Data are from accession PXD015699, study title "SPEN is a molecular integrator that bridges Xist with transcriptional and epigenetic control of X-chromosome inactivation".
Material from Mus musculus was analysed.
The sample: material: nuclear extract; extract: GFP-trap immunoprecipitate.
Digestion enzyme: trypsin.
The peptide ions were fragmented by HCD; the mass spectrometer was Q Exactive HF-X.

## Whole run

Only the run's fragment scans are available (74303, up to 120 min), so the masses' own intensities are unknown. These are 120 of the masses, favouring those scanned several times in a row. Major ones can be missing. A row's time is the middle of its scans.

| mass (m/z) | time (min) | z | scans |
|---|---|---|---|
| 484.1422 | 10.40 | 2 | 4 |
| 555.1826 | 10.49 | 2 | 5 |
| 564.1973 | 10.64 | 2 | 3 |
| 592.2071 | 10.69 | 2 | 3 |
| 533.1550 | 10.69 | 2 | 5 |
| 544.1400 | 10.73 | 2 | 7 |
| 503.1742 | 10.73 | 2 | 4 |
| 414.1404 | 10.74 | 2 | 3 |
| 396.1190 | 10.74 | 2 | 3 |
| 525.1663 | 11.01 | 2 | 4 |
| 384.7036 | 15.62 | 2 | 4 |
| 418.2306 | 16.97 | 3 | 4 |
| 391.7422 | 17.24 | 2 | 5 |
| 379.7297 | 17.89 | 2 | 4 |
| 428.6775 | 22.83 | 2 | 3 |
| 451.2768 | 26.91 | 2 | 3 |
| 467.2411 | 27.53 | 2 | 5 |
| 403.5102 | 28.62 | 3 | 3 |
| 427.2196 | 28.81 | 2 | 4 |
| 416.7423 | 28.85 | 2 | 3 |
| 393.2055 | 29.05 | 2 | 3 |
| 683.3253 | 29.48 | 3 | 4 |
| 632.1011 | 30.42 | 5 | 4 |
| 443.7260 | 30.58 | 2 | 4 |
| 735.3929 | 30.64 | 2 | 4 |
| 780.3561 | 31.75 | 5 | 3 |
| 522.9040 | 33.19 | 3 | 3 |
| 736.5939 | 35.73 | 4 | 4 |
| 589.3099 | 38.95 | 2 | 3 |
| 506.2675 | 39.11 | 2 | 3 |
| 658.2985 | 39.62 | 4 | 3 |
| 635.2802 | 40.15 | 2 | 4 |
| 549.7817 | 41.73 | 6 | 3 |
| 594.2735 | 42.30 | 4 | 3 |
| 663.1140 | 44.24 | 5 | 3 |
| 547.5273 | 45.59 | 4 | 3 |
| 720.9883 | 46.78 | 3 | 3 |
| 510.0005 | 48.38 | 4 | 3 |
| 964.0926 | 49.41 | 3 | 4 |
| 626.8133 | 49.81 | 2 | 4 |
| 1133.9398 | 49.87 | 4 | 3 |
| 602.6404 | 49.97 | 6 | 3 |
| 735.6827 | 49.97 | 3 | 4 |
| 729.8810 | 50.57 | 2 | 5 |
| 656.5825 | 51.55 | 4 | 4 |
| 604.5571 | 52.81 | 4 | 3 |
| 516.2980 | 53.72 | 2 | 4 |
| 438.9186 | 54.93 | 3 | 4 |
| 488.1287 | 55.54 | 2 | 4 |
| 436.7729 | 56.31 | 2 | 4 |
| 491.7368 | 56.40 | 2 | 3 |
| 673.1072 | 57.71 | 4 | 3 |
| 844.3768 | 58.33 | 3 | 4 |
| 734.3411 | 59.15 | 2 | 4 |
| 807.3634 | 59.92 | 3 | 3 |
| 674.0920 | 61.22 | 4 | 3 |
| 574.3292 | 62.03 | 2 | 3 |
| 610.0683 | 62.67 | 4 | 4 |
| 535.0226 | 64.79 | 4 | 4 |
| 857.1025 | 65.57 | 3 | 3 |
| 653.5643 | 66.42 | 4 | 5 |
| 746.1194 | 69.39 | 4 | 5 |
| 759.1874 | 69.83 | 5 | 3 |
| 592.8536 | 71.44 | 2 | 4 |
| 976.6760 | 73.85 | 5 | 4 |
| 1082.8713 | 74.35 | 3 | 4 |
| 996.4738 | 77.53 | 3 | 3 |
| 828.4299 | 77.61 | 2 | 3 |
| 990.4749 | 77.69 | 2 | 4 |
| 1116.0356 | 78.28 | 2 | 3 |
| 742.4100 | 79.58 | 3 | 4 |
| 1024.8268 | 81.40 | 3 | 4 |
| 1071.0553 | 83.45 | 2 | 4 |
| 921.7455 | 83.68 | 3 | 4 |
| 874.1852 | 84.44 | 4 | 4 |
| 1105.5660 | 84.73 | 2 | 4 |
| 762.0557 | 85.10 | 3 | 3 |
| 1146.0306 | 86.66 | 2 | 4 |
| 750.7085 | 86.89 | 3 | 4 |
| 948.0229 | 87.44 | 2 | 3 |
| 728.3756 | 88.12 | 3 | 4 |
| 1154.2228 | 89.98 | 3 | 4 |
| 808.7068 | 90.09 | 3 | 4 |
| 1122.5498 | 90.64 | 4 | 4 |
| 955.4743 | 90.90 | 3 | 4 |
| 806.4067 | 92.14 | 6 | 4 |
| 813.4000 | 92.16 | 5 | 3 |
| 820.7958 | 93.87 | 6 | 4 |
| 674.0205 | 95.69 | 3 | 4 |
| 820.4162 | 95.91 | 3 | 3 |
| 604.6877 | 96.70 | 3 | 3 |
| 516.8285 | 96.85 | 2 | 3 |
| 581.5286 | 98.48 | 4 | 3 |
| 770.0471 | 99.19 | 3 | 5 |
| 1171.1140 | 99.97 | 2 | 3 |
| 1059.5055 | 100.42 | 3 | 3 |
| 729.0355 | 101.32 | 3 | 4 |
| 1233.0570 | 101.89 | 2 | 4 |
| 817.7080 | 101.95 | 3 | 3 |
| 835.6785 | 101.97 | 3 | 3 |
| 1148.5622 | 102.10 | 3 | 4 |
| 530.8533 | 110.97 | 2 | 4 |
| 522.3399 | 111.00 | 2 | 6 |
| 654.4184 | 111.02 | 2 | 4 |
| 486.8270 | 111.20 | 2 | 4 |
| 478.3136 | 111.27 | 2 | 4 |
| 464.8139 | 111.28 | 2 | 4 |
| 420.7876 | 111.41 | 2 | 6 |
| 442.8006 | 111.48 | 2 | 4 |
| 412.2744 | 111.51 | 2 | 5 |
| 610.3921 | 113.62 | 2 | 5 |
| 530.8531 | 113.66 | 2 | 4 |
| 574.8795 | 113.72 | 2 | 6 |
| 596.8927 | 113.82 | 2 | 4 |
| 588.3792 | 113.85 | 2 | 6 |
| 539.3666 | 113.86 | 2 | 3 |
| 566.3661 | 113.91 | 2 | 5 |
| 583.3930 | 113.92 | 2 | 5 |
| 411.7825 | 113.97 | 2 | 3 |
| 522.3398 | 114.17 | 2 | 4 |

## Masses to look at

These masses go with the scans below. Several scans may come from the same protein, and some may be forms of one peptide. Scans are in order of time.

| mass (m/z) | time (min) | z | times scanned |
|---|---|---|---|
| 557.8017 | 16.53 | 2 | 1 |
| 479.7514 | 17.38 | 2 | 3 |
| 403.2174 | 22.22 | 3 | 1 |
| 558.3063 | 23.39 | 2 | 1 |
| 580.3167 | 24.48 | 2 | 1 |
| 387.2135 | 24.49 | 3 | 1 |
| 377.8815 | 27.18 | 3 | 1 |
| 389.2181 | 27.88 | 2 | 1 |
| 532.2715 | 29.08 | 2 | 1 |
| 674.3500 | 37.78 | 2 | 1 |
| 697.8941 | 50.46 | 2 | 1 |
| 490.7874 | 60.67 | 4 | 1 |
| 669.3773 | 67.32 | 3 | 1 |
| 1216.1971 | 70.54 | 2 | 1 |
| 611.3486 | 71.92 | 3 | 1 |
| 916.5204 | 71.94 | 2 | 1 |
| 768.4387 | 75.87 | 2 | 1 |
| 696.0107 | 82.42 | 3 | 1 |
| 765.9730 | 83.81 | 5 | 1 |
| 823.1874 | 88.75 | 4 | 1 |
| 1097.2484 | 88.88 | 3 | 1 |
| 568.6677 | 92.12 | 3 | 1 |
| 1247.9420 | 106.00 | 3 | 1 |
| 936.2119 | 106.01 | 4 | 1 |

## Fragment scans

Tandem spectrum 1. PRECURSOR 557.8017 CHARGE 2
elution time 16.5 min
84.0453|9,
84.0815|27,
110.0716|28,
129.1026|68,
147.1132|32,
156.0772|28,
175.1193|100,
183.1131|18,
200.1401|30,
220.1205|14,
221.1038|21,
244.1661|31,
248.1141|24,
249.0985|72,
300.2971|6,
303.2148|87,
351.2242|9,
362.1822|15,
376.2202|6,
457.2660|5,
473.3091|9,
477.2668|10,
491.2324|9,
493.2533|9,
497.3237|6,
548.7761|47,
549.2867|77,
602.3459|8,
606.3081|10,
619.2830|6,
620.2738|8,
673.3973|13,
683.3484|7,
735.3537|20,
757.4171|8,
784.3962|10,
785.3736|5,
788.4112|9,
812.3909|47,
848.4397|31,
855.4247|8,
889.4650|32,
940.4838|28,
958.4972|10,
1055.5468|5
Sequence: RSNPDLEKR
Match probability: 95%
From: Krueppel-like factor 5 (Klf5, Q9Z0Z7)
Interpreted peaks: Imm-E-18 (84.0453), Imm-K-17 (84.0815), y_1 (175.1193), y_2 (303.2148), parent-17^2 (549.2867), b_6 (683.3484), y_6 (757.4171), a_7 (784.3962), b_7 (812.3909), b_8 (940.4838), y_8 (958.4972)

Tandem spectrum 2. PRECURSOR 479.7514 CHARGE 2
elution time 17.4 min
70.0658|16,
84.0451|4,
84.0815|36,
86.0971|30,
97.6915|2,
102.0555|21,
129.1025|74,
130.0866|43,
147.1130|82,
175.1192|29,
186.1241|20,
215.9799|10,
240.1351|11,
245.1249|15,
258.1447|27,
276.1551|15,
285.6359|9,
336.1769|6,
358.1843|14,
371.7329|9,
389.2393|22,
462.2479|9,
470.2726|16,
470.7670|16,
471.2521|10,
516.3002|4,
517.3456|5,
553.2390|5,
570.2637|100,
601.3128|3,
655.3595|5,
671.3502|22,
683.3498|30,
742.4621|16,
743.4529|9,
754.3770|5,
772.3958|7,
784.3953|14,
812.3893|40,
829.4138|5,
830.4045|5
Compared with scan 1, this peptide measures about 156.10 Da lighter. Shared peaks include scan 1's b_6 and b_7. Shifted by that mass: that scan's y_2 to 147.1130 (y_1 here), y_6 to 601.3128 (y_5 here).
Sequence: RSNPDLEK
Match probability: 95%
From: Krueppel-like factor 5 (Klf5, Q9Z0Z7)
Interpreted peaks: Imm-P (70.0658), Imm-E-18 (84.0451), Imm-K-17 (84.0815), Imm-L/I (86.0971), Imm-E (102.0555), y_1-18 (129.1025), y_1-17 (130.0866), y_1 (147.1130), y_2-18 (258.1447), y_2 (276.1551), b_5^2 (285.6359), b_3 (358.1843), y_3 (389.2393), b_5-17 (553.2390), b_5 (570.2637), y_5 (601.3128), b_6 (683.3498), a_7 (784.3953), b_7 (812.3893)

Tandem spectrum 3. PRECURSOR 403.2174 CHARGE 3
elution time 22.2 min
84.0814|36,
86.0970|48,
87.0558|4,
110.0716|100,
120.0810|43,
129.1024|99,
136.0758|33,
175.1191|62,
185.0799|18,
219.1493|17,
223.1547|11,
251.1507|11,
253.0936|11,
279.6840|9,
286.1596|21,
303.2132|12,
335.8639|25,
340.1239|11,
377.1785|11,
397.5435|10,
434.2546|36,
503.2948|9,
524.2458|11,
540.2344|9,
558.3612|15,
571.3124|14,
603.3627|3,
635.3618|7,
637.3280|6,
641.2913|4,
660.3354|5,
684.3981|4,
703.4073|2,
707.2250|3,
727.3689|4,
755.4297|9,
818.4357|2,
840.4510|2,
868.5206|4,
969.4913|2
Sequence: SDHLALHMKR
Match probability: 99%
From: Krueppel-like factor 5 (Klf5, Q9Z0Z7) (or a close relative)
Interpreted peaks: Imm-K-17 (84.0814), Imm-L/I (86.0970), Imm-H (110.0716), y_1 (175.1191), int HL-28 (223.1547), int HL (251.1507), int DH (253.0936), y_4^2 (286.1596), y_2 (303.2132), y_8^3 (335.8639), b_3 (340.1239), parent-17^3 (397.5435), y_3 (434.2546), y_8^2 (503.2948), b_5 (524.2458), y_4 (571.3124), b_6 (637.3280), y_5 (684.3981), y_6 (755.4297), y_7 (868.5206)

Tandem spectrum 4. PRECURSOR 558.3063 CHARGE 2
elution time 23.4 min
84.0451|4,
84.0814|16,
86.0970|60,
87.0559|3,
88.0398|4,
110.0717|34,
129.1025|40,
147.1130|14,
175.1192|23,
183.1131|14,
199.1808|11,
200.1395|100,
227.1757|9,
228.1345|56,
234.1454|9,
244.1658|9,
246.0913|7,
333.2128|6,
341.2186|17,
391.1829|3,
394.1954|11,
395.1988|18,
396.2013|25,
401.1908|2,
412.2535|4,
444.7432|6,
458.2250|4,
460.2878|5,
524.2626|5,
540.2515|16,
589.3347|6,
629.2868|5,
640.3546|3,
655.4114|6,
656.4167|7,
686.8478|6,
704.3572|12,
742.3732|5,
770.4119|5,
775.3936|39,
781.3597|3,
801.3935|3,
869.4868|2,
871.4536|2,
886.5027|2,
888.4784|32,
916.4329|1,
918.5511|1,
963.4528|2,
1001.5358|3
Sequence: NLIADENKAK
Match probability: 99%
From: Terminal uridylyltransferase 4 (Tut4, B2RX14)
Interpreted peaks: Imm-E-18 (84.0451), Imm-K-17 (84.0814), Imm-L/I (86.0970), a_1 (87.0559), Imm-D (88.0398), y_1-18 (129.1025), y_1 (147.1130), int LI-28 (199.1808), a_2 (200.1395), int LI (227.1757), b_2 (228.1345), b_3 (341.2186), b_4 (412.2535), y_8^2 (444.7432), y_4 (460.2878), y_5 (589.3347), y_6 (704.3572), y_7 (775.3936), y_8-17 (871.4536), y_8 (888.4784)

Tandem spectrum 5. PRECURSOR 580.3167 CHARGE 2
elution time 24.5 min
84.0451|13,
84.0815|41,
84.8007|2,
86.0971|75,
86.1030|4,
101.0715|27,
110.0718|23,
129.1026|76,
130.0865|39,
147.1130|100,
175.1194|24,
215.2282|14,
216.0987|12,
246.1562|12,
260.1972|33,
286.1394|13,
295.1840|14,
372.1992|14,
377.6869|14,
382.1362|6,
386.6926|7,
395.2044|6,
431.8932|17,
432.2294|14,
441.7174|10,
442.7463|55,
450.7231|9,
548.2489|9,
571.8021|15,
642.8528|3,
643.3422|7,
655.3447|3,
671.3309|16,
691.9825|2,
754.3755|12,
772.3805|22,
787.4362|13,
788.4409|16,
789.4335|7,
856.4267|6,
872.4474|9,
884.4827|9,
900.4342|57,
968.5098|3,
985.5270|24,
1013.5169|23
Sequence: SQRPCVTQIK
Match probability: 99%
From: Krueppel-like factor 5 (Klf5, Q9Z0Z7)
Interpreted peaks: Imm-Q-17 (84.0451), Imm-K-17 (84.0815), Imm-L/I (86.0971), Imm-Q (101.0715), y_1-18 (129.1026), y_1-17 (130.0865), y_1 (147.1130), b_2 (216.0987), y_2 (260.1972), b_3 (372.1992), b_7-18^2 (377.6869), b_7^2 (386.6926), b_8-18^2 (441.7174), b_8^2 (450.7231), parent-17^2 (571.8021), b_6 (671.3309), b_7-18 (754.3755), b_7 (772.3805), y_7 (788.4409), a_8 (872.4474), b_8 (900.4342), a_9 (985.5270), b_9 (1013.5169)

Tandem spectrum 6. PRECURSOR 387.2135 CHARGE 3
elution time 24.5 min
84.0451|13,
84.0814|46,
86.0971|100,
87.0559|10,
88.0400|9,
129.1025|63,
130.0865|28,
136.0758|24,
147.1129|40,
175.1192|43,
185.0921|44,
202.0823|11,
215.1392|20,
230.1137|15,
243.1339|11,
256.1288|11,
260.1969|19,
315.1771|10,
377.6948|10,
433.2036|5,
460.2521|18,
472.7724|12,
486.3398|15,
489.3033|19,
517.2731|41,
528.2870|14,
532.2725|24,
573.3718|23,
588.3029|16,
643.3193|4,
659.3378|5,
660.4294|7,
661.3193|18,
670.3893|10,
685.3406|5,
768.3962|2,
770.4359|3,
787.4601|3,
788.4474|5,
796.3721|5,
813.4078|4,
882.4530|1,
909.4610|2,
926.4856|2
Sequence: SQRPCVTQIK
Match probability: 99%
From: Krueppel-like factor 5 (Klf5, Q9Z0Z7)
Interpreted peaks: Imm-Q-17 (84.0451), Imm-K-17 (84.0814), Imm-L/I (86.0971), y_1-18 (129.1025), y_1-17 (130.0865), y_1 (147.1129), y_2 (260.1969), y_8^2 (472.7724), y_4 (489.3033), y_9-17^2 (528.2870)

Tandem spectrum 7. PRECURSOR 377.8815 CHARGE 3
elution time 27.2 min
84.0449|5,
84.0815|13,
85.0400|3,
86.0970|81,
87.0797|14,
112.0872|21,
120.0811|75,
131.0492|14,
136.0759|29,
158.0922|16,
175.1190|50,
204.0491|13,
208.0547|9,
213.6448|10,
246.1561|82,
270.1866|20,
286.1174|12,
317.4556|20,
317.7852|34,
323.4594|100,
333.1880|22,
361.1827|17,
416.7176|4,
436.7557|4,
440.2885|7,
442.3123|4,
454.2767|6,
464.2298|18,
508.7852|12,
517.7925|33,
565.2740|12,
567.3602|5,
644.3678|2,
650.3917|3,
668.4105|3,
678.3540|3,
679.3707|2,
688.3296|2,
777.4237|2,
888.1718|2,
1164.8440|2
Sequence: PTRVLTMSAR
Match probability: 99%
From: Krueppel-like factor 5 (Klf5, Q9Z0Z7)
Interpreted peaks: Imm-L/I (86.0970), Imm-R-17 (112.0872), y_1-17 (158.0922), y_1 (175.1190), y_2 (246.1561), y_3 (333.1880), b_4 (454.2767), y_4 (464.2298), y_9-18^2 (508.7852), y_9^2 (517.7925), y_5 (565.2740), b_5 (567.3602), b_6-18 (650.3917), b_6 (668.4105), y_6 (678.3540), y_7 (777.4237)

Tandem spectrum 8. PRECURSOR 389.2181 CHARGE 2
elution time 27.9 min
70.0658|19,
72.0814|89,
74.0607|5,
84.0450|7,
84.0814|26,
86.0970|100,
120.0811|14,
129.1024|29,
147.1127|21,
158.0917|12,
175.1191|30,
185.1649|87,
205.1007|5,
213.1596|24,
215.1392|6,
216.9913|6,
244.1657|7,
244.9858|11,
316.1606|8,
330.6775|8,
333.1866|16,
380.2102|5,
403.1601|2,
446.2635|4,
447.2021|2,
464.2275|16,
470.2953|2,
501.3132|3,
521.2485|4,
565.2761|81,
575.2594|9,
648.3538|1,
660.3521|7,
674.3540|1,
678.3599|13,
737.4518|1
Relative to scan 7, the neutral mass is about 354.20 Da lighter. Shared peaks include that scan's y_1, y_3, y_4, y_5 and y_6. Shifted by that mass: that scan's b_5 to 213.1596 (b_2 here).
Sequence: VLTMSAR
Match probability: 99%
From: Krueppel-like factor 5 (Klf5, Q9Z0Z7)
Interpreted peaks: Imm-V (72.0814), Imm-T (74.0607), Imm-L/I (86.0970), y_1-17 (158.0917), y_1 (175.1191), a_2 (185.1649), b_2 (213.1596), int LT (215.1392), y_3-17 (316.1606), y_6-18^2 (330.6775), y_3 (333.1866), parent-18^2 (380.2102), y_4-17 (447.2021), y_4 (464.2275), y_5 (565.2761), y_6-18 (660.3521), y_6 (678.3599)

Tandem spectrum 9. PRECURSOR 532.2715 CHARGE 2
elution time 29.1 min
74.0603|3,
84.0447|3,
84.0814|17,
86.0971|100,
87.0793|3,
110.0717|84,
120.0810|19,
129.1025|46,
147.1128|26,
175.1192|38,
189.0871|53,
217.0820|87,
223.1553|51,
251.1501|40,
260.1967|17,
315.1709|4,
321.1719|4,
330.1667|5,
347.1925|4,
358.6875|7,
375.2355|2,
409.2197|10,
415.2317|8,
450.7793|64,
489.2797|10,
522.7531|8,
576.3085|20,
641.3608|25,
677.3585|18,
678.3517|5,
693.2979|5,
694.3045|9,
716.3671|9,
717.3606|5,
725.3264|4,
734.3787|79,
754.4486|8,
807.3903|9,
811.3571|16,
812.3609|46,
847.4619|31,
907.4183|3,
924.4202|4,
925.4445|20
Sequence: SEIGTSSLNR
Match probability: 99%
From: Terminal uridylyltransferase 4 (Tut4, B2RX14)
Interpreted peaks: Imm-T (74.0603), Imm-E-18 (84.0447), Imm-L/I (86.0971), y_1 (175.1192), a_2 (189.0871), b_2 (217.0820), b_3 (330.1667), y_7-18^2 (358.6875), y_8-18^2 (415.2317), y_4 (489.2797), y_5 (576.3085), y_6 (677.3585), y_7-18 (716.3671), y_7-17 (717.3606), y_7 (734.3787), y_8 (847.4619)

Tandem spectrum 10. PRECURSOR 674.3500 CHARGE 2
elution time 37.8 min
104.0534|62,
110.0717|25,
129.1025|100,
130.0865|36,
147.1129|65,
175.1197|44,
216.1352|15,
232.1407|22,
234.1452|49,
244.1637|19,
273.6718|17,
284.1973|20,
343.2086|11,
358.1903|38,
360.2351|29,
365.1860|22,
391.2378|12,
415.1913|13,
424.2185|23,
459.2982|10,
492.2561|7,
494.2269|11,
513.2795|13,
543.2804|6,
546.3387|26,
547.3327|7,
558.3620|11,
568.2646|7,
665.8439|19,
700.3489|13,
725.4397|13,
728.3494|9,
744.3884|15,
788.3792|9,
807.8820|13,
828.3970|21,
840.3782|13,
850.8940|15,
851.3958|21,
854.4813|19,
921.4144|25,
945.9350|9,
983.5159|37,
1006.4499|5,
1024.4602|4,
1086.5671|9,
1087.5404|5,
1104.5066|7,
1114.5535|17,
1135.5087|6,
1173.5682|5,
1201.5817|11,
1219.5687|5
Sequence: IRQDIVEEMSK
Match probability: 99%
From: Terminal uridylyltransferase 4 (Tut4, B2RX14)
Interpreted peaks: Imm-M (104.0534), y_1-18 (129.1025), y_1-17 (130.0865), y_1 (147.1129), y_2-18 (216.1352), y_2 (234.1452), y_3 (365.1860), b_8^2 (492.2561), y_4 (494.2269), b_4 (513.2795), parent-17^2 (665.8439), b_6 (725.4397), b_7 (854.4813), b_8 (983.5159), a_9 (1086.5671), b_9 (1114.5535), b_10 (1201.5817)

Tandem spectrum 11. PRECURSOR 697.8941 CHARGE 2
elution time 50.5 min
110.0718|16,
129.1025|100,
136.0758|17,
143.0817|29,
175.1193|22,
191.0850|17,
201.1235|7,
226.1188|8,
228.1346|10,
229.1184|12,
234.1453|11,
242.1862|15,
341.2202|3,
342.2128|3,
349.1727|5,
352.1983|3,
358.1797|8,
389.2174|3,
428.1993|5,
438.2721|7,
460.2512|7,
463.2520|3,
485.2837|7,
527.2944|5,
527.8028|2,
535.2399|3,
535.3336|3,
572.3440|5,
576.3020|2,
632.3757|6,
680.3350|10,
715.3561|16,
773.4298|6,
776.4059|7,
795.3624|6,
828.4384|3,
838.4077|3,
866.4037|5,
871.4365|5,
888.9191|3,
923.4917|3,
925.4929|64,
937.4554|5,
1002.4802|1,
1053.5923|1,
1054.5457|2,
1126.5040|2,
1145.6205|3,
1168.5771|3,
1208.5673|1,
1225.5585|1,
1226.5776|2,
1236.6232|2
Sequence: IDLKPLPPMTNR
Match probability: 99%
From: Terminal uridylyltransferase 4 (Tut4, B2RX14)
Interpreted peaks: y_1 (175.1193), a_2 (201.1235), b_2 (229.1184), y_6-18^2 (349.1727), y_6^2 (358.1797), y_8^2 (463.2520), y_9^2 (527.2944), y_6 (715.3561), y_7 (828.4384), y_8 (925.4929), y_9 (1053.5923)
Probably co-isolated: RKYPLDPDTELMPPPPPK (3+, m/z 697.70): y_3 (341.2202), y_4 (438.2721), y_6 (632.3757), b_6 (773.4298)

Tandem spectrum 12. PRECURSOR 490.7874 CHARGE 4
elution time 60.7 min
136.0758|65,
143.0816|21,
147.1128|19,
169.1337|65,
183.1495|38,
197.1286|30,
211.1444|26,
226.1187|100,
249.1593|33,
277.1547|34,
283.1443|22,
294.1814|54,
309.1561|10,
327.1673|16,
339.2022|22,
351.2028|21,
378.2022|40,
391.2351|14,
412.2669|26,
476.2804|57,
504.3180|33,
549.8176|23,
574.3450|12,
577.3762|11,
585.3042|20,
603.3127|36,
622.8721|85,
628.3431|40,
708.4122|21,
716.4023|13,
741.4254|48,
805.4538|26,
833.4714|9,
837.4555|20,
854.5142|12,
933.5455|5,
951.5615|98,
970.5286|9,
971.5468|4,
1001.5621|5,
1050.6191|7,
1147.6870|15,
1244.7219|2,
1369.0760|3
Sequence: YLTPQLPPVPIISEHKK
Match probability: 99%
From: Krueppel-like factor 5 (Klf5, Q9Z0Z7)
Interpreted peaks: Imm-Y (136.0758), y_1 (147.1128), int PV-28 (169.1337), int LP-28 (183.1495), int PV (197.1286), int LP (211.1444), int PQ (226.1187), a_2 (249.1593), b_2 (277.1547), int PPV (294.1814), int TPQ-18 (309.1561), int TPQ (327.1673), int PQL (339.2022), b_3 (378.2022), int PPVP (391.2351), y_3 (412.2669), y_8^2 (476.2804), int PPVPI (504.3180), y_10^2 (574.3450), b_5-18 (585.3042), b_5 (603.3127), y_11^2 (622.8721), y_5 (628.3431), b_6 (716.4023), y_6 (741.4254), y_7 (854.5142), y_8-18 (933.5455), y_8 (951.5615), y_10 (1147.6870)

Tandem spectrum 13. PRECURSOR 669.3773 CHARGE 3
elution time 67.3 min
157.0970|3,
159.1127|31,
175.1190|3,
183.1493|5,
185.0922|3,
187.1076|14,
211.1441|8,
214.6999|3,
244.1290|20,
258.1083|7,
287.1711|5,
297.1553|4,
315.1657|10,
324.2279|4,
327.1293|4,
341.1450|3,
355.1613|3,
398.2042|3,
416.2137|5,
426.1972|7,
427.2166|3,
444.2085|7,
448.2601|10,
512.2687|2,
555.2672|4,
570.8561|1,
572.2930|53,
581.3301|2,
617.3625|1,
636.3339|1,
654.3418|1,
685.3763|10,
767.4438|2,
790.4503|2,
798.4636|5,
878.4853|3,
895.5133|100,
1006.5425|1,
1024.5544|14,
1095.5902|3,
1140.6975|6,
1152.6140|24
Sequence: SPLEPENVPSLLLKENVK
Match probability: 60%
From: Terminal uridylyltransferase 4 (Tut4, B2RX14), if the peptide is right
Interpreted peaks: a_2 (157.0970), b_2 (185.0922), b_4 (427.2166), y_10^2 (570.8561), y_5 (617.3625), y_14^2 (790.4503), y_10 (1140.6975)

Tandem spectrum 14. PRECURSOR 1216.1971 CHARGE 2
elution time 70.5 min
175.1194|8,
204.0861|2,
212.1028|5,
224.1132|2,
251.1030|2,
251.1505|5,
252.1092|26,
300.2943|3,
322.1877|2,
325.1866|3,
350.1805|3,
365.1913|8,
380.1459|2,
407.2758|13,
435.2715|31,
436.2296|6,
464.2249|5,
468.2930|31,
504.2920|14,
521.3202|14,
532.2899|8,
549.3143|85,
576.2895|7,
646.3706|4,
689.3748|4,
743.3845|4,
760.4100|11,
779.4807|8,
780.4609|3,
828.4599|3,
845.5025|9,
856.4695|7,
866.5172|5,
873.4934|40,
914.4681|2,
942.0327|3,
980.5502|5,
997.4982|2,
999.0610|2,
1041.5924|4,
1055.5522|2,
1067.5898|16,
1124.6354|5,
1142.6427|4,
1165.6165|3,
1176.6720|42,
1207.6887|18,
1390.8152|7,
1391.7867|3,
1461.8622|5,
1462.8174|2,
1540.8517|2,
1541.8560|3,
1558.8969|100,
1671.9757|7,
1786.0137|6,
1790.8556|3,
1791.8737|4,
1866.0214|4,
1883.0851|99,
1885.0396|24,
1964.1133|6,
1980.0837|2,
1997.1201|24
Sequence: LAIHNPNLPATLPVNSPTLPPVR
Match probability: 99%
From: Krueppel-like factor 5 (Klf5, Q9Z0Z7)
Interpreted peaks: y_1 (175.1194), int NP (212.1028), int HN-28 (224.1132), int IH (251.1505), int HN (252.1092), int AIH (322.1877), int PNL (325.1866), int IHN (365.1913), a_4 (407.2758), b_4 (435.2715), int AIHN (436.2296), y_4 (468.2930), a_5 (521.3202), b_5-17 (532.2899), b_5 (549.3143), b_6 (646.3706), b_7-17 (743.3845), b_7 (760.4100), y_7 (779.4807), a_8 (845.5025), b_8-17 (856.4695), y_8 (866.5172), b_8 (873.4934), y_18^2 (942.0327), y_9 (980.5502), y_19^2 (999.0610), b_10 (1041.5924), y_20^2 (1067.5898), b_11-18 (1124.6354), b_11 (1142.6427), y_11 (1176.6720), parent-17^2 (1207.6887), y_13 (1390.8152), y_14 (1461.8622), y_15-17 (1541.8560), y_15 (1558.8969), y_16 (1671.9757), y_17 (1786.0137), y_18-17 (1866.0214), y_18 (1883.0851), b_19 (1964.1133), y_19-17 (1980.0837), y_19 (1997.1201)

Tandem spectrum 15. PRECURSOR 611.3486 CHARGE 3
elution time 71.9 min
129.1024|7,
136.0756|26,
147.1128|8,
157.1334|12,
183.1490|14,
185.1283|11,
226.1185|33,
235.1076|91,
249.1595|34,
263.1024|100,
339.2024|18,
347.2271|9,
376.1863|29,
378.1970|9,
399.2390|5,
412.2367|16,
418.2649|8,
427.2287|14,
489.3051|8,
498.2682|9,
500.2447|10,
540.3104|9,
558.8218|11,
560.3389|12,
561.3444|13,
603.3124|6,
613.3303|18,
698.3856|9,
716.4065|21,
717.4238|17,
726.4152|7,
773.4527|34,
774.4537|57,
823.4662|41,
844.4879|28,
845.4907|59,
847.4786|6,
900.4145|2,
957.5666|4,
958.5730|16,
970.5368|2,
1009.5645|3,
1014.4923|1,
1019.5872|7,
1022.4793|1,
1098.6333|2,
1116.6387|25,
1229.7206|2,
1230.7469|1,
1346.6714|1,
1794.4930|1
Against scan 12, the neutral mass is about 128.10 Da lighter. Shared peaks include scan 12's b_3, b_5 and y_1. Shifted by that mass, divided by the ion's charge: scan 12's y_5 to 500.2447 (y_4 here), y_6 to 613.3303 (y_5 here), y_7 to 726.4152 (y_6 here), y_8 to 823.4662 (y_7 here), y_8^2 to 412.2367 (y_7^2 here).
Sequence: YLTPQLPPVPIISEHK
Match probability: 99%
From: Krueppel-like factor 5 (Klf5, Q9Z0Z7)
Interpreted peaks: y_1-18 (129.1024), Imm-Y (136.0756), y_1 (147.1128), a_2 (249.1595), int PQL (339.2024), b_3 (378.1970), y_7^2 (412.2367), y_4 (500.2447), y_10^2 (558.8218), b_5 (603.3124), y_5 (613.3303), b_6-18 (698.3856), y_6 (726.4152), y_7 (823.4662), b_9 (1009.5645), y_9 (1019.5872), y_10-18 (1098.6333), y_10 (1116.6387), y_11 (1229.7206)
Probably co-isolated: DFLAGGVAAAISK (2+, m/z 610.34): b_2 (263.1024), y_3 (347.2271), b_3 (376.1863), y_4 (418.2649), y_5 (489.3051), y_6 (560.3389), y_9 (773.4527), y_10 (844.4879), y_11 (957.5666)

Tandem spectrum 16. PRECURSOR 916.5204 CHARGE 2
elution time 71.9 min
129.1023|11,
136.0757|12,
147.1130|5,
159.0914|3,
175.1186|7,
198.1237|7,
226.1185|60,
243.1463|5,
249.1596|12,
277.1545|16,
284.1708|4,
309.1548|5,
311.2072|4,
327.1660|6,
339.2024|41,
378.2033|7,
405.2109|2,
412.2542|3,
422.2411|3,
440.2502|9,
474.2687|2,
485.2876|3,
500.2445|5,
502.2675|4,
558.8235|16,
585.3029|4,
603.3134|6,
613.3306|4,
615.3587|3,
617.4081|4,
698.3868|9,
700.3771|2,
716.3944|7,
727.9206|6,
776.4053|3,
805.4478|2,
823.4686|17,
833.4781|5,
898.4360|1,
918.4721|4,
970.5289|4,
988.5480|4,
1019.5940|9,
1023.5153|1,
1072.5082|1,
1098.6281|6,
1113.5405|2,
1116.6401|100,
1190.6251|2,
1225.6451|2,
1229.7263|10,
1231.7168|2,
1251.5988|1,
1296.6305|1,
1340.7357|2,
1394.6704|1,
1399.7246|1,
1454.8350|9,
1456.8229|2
Same neutral mass as scan 15, in a different charge state and at about the same time. The peaks in common include scan 15's y_1, y_4, y_5, y_7, y_9, y_10, y_10^2 and y_11.
Sequence: YLTPQLPPVPIISEHK
Match probability: 99%
From: Krueppel-like factor 5 (Klf5, Q9Z0Z7)
Interpreted peaks: y_1-18 (129.1023), Imm-Y (136.0757), y_1 (147.1130), int PQ-28 (198.1237), int PQ (226.1185), a_2 (249.1596), b_2 (277.1545), y_2 (284.1708), int TPQ-18 (309.1548), int TPQ (327.1660), int PQL (339.2024), b_3 (378.2033), int LTPQ (440.2502), y_4 (500.2445), y_10^2 (558.8235), b_5-18 (585.3029), b_5 (603.3134), y_5 (613.3306), y_11^2 (615.3587), b_6-18 (698.3868), b_6 (716.3944), y_13^2 (727.9206), y_7-18 (805.4478), y_7 (823.4686), y_9 (1019.5940), y_10-18 (1098.6281), y_10 (1116.6401), y_11 (1229.7263), y_13 (1454.8350)

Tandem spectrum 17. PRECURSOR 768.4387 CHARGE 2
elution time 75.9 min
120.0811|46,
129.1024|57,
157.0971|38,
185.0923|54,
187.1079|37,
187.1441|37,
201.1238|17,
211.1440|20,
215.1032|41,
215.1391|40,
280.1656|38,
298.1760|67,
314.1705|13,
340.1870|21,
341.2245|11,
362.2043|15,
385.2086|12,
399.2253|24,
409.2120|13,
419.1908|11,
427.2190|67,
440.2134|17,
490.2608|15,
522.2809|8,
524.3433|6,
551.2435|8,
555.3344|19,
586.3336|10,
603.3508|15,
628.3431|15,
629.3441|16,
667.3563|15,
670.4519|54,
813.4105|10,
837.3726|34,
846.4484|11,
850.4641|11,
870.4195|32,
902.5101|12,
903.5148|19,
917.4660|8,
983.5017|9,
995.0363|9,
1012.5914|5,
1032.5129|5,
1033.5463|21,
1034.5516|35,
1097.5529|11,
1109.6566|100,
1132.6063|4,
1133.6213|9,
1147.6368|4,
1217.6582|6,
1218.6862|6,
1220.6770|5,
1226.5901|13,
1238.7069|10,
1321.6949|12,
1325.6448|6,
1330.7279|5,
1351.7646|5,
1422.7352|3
Sequence: SPLEPENVPSLLLK
Match probability: 90%
From: Terminal uridylyltransferase 4 (Tut4, B2RX14)
Interpreted peaks: y_1-18 (129.1024), a_2 (157.0971), b_2 (185.0923), b_3-18 (280.1656), b_3 (298.1760), int PLE (340.1870), a_4 (399.2253), b_4-18 (409.2120), b_4 (427.2190), int PENV (440.2134), int PSLLL (524.3433), y_10^2 (555.3344), y_6 (670.4519), y_9 (1012.5914), b_10-18 (1032.5129), y_10 (1109.6566), y_11-18 (1220.6770), y_11 (1238.7069), y_12 (1351.7646)

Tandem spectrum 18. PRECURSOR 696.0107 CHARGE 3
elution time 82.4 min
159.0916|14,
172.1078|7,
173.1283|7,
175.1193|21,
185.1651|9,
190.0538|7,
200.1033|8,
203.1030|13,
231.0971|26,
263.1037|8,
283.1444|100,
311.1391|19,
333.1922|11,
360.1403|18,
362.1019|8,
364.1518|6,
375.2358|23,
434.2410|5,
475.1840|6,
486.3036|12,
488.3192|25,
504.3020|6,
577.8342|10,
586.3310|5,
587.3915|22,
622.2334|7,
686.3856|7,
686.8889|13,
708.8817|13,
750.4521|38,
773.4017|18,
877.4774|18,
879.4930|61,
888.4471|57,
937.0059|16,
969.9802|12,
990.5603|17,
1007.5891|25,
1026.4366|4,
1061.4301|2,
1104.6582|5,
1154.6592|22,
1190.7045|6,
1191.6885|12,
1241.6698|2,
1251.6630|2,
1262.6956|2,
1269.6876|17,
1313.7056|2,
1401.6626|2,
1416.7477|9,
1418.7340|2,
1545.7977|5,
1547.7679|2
Sequence: FYTEEFDFKEYVISIR
Match probability: 99%
From: Terminal uridylyltransferase 4 (Tut4, B2RX14)
Interpreted peaks: y_1 (175.1193), int TE-28 (203.1030), int TE (231.0971), int FD (263.1037), a_2 (283.1444), b_2 (311.1391), int TEE (360.1403), y_3 (375.2358), y_4 (488.3192), y_8^2 (504.3020), y_9^2 (577.8342), y_5 (587.3915), y_11^2 (708.8817), y_6 (750.4521), y_12^2 (773.4017), y_7 (879.4930), y_14^2 (888.4471), y_15^2 (969.9802), y_8-17 (990.5603), y_8 (1007.5891), b_8-18 (1061.4301), y_9 (1154.6592), y_10 (1269.6876), y_11 (1416.7477), y_12 (1545.7977)

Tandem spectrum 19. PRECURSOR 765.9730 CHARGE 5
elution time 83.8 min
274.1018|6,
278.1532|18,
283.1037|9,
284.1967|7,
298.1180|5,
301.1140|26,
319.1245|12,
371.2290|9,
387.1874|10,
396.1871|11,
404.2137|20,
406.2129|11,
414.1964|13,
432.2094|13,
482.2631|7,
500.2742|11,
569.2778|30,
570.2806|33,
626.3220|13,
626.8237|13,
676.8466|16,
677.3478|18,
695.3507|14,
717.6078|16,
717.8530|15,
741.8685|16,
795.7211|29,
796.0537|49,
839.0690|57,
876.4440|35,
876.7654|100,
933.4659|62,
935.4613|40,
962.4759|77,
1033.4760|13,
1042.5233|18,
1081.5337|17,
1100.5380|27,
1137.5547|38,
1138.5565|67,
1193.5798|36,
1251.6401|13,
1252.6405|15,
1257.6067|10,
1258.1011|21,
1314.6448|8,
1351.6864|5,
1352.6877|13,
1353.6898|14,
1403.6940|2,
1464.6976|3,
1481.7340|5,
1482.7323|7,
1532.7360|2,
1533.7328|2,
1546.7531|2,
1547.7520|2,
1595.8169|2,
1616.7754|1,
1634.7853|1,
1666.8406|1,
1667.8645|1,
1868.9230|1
Sequence: unassigned
Part of the spectrum fits: SSSGLLEWDSKSDALETLGFLNHYQMK (4+, m/z 764.87): y_2 (278.1532), b_4 (319.1245), y_3 (406.2129), b_5 (432.2094), y_4 (569.2778), y_7 (933.4659), y_9 (1137.5547), y_11 (1351.6864)

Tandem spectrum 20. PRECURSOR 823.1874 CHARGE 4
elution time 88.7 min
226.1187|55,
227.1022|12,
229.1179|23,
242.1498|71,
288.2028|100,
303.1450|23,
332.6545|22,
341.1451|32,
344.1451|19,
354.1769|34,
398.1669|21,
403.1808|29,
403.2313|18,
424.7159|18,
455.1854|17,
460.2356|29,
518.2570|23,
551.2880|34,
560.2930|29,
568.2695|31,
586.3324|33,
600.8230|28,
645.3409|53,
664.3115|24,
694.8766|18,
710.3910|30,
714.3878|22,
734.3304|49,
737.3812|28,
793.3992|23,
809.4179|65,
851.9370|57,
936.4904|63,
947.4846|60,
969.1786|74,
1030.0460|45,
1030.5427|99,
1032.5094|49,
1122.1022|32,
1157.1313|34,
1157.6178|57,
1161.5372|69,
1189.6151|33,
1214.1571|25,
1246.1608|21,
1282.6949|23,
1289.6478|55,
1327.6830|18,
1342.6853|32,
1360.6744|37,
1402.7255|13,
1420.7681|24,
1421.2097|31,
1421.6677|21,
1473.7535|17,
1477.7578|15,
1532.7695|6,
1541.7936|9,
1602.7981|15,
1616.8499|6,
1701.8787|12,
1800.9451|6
Sequence: SLPSPSSAHLAALSVAVVELAKEQGITDDDLR
Match probability: 99%
From: Terminal uridylyltransferase 4 (Tut4, B2RX14)
Interpreted peaks: int VE (229.1179), y_2 (288.2028), int DDL (344.1451), y_3 (403.2313), y_4 (518.2570), b_6-18 (551.2880), b_12^2 (560.2930), y_6 (734.3304), y_13^2 (737.3812), y_14-17^2 (793.3992), y_17^2 (936.4904), y_28^3 (969.1786), y_30^3 (1030.5427), y_9 (1032.5094), y_22^2 (1157.1313), y_10 (1161.5372), y_11 (1289.6478), y_12 (1360.6744), y_13 (1473.7535), y_14 (1602.7981), y_15 (1701.8787), y_16 (1800.9451)

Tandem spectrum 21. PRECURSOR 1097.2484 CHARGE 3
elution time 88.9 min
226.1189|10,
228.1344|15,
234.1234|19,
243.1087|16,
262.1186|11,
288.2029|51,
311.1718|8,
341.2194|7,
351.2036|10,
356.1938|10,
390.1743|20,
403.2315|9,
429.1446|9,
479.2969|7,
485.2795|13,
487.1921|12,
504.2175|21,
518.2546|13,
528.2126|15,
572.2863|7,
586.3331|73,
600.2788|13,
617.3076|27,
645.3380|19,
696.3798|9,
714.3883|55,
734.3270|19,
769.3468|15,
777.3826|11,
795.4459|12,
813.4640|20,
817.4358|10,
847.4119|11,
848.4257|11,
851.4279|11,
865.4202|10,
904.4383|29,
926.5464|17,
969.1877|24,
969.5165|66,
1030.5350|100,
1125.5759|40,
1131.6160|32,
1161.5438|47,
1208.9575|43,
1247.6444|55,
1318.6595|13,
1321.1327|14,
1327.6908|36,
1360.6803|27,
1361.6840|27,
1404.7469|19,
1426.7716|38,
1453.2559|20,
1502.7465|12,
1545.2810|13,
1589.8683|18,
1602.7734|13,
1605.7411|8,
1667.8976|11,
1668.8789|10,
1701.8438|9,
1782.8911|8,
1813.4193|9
The same neutral mass as scan 20, in a different charge state and at about the same time. Recurring here: scan 20's y_2, y_3, y_4, y_6, y_10, y_12, y_14 and y_15.
Sequence: SLPSPSSAHLAALSVAVVELAKEQGITDDDLR
Match probability: 90%
From: Terminal uridylyltransferase 4 (Tut4, B2RX14)
Interpreted peaks: y_2 (288.2029), y_3 (403.2315), y_4 (518.2546), y_6 (734.3270), y_7 (847.4119), y_15^2 (851.4279), y_8 (904.4383), b_11-18 (1030.5350), y_10 (1161.5438), y_12 (1360.6803), y_12+i (1361.6840), y_27^2 (1404.7469), y_28^2 (1453.2559), y_30^2 (1545.2810), y_14 (1602.7734), y_15 (1701.8438), y_16-18 (1782.8911)

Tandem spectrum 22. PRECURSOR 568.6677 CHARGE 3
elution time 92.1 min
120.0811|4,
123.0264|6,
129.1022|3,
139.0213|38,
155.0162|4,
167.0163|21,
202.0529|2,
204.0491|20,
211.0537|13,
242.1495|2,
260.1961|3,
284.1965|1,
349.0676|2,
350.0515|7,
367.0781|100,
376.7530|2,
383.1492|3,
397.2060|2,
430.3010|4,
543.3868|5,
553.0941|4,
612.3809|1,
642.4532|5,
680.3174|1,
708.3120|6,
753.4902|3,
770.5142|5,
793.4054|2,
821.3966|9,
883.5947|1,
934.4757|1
Sequence: MNHPDLLIQVLGILK
Match probability: 99%
From: Terminal uridylyltransferase 4 (Tut4, B2RX14)
Interpreted peaks: y_1-18 (129.1022), y_2 (260.1961), b_3 (383.1492), y_4 (430.3010), y_5 (543.3868), y_6 (642.4532), a_6 (680.3174), b_6 (708.3120), y_7-17 (753.4902), y_7 (770.5142), a_7 (793.4054), b_7 (821.3966), y_8 (883.5947), b_8 (934.4757)

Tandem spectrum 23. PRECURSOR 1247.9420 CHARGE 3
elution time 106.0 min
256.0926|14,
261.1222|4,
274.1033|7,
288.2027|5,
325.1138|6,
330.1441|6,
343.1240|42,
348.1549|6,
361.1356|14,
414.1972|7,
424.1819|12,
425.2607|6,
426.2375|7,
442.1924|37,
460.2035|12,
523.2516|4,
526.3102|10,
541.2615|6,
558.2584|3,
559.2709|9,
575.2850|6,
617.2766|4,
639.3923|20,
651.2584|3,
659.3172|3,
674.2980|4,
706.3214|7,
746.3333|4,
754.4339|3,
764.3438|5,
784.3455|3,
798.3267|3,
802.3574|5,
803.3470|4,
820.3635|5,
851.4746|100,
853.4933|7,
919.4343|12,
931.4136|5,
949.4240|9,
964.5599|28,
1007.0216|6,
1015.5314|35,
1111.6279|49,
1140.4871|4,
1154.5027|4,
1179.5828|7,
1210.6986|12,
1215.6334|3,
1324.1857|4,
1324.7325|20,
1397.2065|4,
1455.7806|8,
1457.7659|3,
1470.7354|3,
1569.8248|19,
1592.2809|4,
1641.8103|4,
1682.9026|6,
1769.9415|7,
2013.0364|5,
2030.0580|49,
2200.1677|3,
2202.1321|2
Sequence: DSASVVDQFFTDTEGIPYSINMNVFLPDITHLR
Match probability: 99%
From: Krueppel-like factor 5 (Klf5, Q9Z0Z7)
Interpreted peaks: b_3-18 (256.0926), int PY (261.1222), b_3 (274.1033), y_2 (288.2027), int PYS-18 (330.1441), b_4-18 (343.1240), int PYS (348.1549), b_4 (361.1356), y_3 (425.2607), y_7^2 (426.2375), b_5-18 (442.1924), b_5 (460.2035), y_4 (526.3102), b_6-18 (541.2615), b_6 (559.2709), int PYSIN (575.2850), y_5 (639.3923), b_7 (674.2980), int PYSINM (706.3214), b_8-18 (784.3455), b_8 (802.3574), y_7 (851.4746), b_9-18 (931.4136), b_9 (949.4240), y_8 (964.5599), y_17-17^2 (1007.0216), y_17^2 (1015.5314), y_9 (1111.6279), y_10 (1210.6986), y_21^2 (1215.6334), y_11 (1324.7325), y_24^2 (1397.2065), y_12 (1455.7806), y_25^2 (1470.7354), y_13 (1569.8248), y_27^2 (1592.2809), y_28^2 (1641.8103), y_14 (1682.9026), y_15 (1769.9415), y_17-17 (2013.0364), y_17 (2030.0580), y_19 (2200.1677)

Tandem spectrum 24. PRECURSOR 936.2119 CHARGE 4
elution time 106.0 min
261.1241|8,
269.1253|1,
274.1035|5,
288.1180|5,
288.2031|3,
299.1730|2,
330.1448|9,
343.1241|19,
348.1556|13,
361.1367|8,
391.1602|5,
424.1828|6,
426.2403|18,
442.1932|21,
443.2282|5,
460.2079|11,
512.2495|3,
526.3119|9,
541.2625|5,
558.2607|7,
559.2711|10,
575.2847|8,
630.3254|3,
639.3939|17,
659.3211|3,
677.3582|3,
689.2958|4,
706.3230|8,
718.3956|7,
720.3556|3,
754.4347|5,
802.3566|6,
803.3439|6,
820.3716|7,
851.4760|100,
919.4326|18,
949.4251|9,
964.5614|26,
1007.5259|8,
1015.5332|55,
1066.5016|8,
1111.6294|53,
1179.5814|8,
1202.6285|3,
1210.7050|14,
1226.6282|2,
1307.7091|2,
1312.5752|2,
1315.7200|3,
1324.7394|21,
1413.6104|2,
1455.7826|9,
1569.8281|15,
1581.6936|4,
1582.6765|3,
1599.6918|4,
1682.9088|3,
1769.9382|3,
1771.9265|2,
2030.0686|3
The same neutral mass as scan 23, in a different charge state and at about the same time. Recurring here: that scan's y_10, y_11, y_12, y_13, y_14, y_15, y_17 and y_17^2.
Sequence: DSASVVDQFFTDTEGIPYSINMNVFLPDITHLR
Match probability: 99%
From: Krueppel-like factor 5 (Klf5, Q9Z0Z7)
Interpreted peaks: int PY (261.1241), b_3 (274.1035), int TEG (288.1180), y_2 (288.2031), int PYS-18 (330.1448), b_4-18 (343.1241), int PYS (348.1556), b_4 (361.1367), int DQF (391.1602), y_7^2 (426.2403), b_5-18 (442.1932), b_5 (460.2079), y_4 (526.3119), b_6-18 (541.2625), b_6 (559.2711), int PYSIN (575.2847), y_5 (639.3939), y_17^3 (677.3582), int PYSINM (706.3230), y_6 (754.4347), b_8 (802.3566), y_7 (851.4760), b_9 (949.4251), y_8 (964.5614), y_17^2 (1015.5332), y_9 (1111.6294), y_10 (1210.7050), y_11-17 (1307.7091), b_12 (1312.5752), y_11 (1324.7394), b_13 (1413.6104), y_12 (1455.7826), y_13 (1569.8281), b_15-18 (1581.6936), b_15-17 (1582.6765), b_15 (1599.6918), y_14 (1682.9088), y_15 (1769.9382), y_17 (2030.0686)

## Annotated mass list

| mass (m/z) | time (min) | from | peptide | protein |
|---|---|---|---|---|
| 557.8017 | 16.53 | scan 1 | RSNPDLEKR | Klf5 |
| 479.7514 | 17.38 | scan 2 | RSNPDLEK | Klf5 |
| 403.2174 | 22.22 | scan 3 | SDHLALHMKR | Klf5 (or a close relative) |
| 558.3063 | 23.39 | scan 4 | NLIADENKAK | Tut4 |
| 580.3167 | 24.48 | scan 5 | SQRPCVTQIK | Klf5 |
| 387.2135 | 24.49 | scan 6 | SQRPCVTQIK | Klf5 |
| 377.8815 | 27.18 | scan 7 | PTRVLTMSAR | Klf5 |
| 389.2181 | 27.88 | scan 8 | VLTMSAR | Klf5 |
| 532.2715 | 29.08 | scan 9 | SEIGTSSLNR | Tut4 |
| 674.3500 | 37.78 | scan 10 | IRQDIVEEMSK | Tut4 |
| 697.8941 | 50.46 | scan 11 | IDLKPLPPMTNR | Tut4 |
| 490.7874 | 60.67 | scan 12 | YLTPQLPPVPIISEHKK | Klf5 |
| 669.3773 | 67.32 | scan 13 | SPLEPENVPSLLLKENVK (uncertain) | Tut4, if the peptide is right |
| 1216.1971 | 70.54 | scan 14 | LAIHNPNLPATLPVNSPTLPPVR | Klf5 |
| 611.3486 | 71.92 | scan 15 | YLTPQLPPVPIISEHK | Klf5 |
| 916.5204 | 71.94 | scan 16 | YLTPQLPPVPIISEHK | Klf5 |
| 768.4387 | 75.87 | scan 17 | SPLEPENVPSLLLK | Tut4 |
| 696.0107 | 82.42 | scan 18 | FYTEEFDFKEYVISIR | Tut4 |
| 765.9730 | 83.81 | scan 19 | no label | - |
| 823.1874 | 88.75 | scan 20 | SLPSPSSAHLAALSVAVVELAKEQGITDDDLR | Tut4 |
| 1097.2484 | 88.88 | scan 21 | SLPSPSSAHLAALSVAVVELAKEQGITDDDLR | Tut4 |
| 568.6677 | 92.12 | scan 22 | MNHPDLLIQVLGILK | Tut4 |
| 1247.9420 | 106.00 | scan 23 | DSASVVDQFFTDTEGIPYSINMNVFLPDITHLR | Klf5 |
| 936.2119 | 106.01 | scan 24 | DSASVVDQFFTDTEGIPYSINMNVFLPDITHLR | Klf5 |

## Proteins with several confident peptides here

- Scans 1, 2, 3, 5, 6, 7, 8, 12, 14, 15, 16, 23 and 24: 10 peptides of Krueppel-like factor 5 (Klf5, Q9Z0Z7). These scans cover residues 2-11, 84-100, 104-136, 142-151, 325-347, 351-359 and 434-443 of its 446 residues. 1 of the peptides could also come from a close relative.
- Scans 4, 9, 10, 11, 17, 18, 20, 21 and 22: 8 peptides of Terminal uridylyltransferase 4 (Tut4, B2RX14). These scans cover residues 41-50, 176-189, 363-405, 443-457, 601-610, 952-963 and 1212-1227 of its 1644 residues. Scan 13 may belong here too.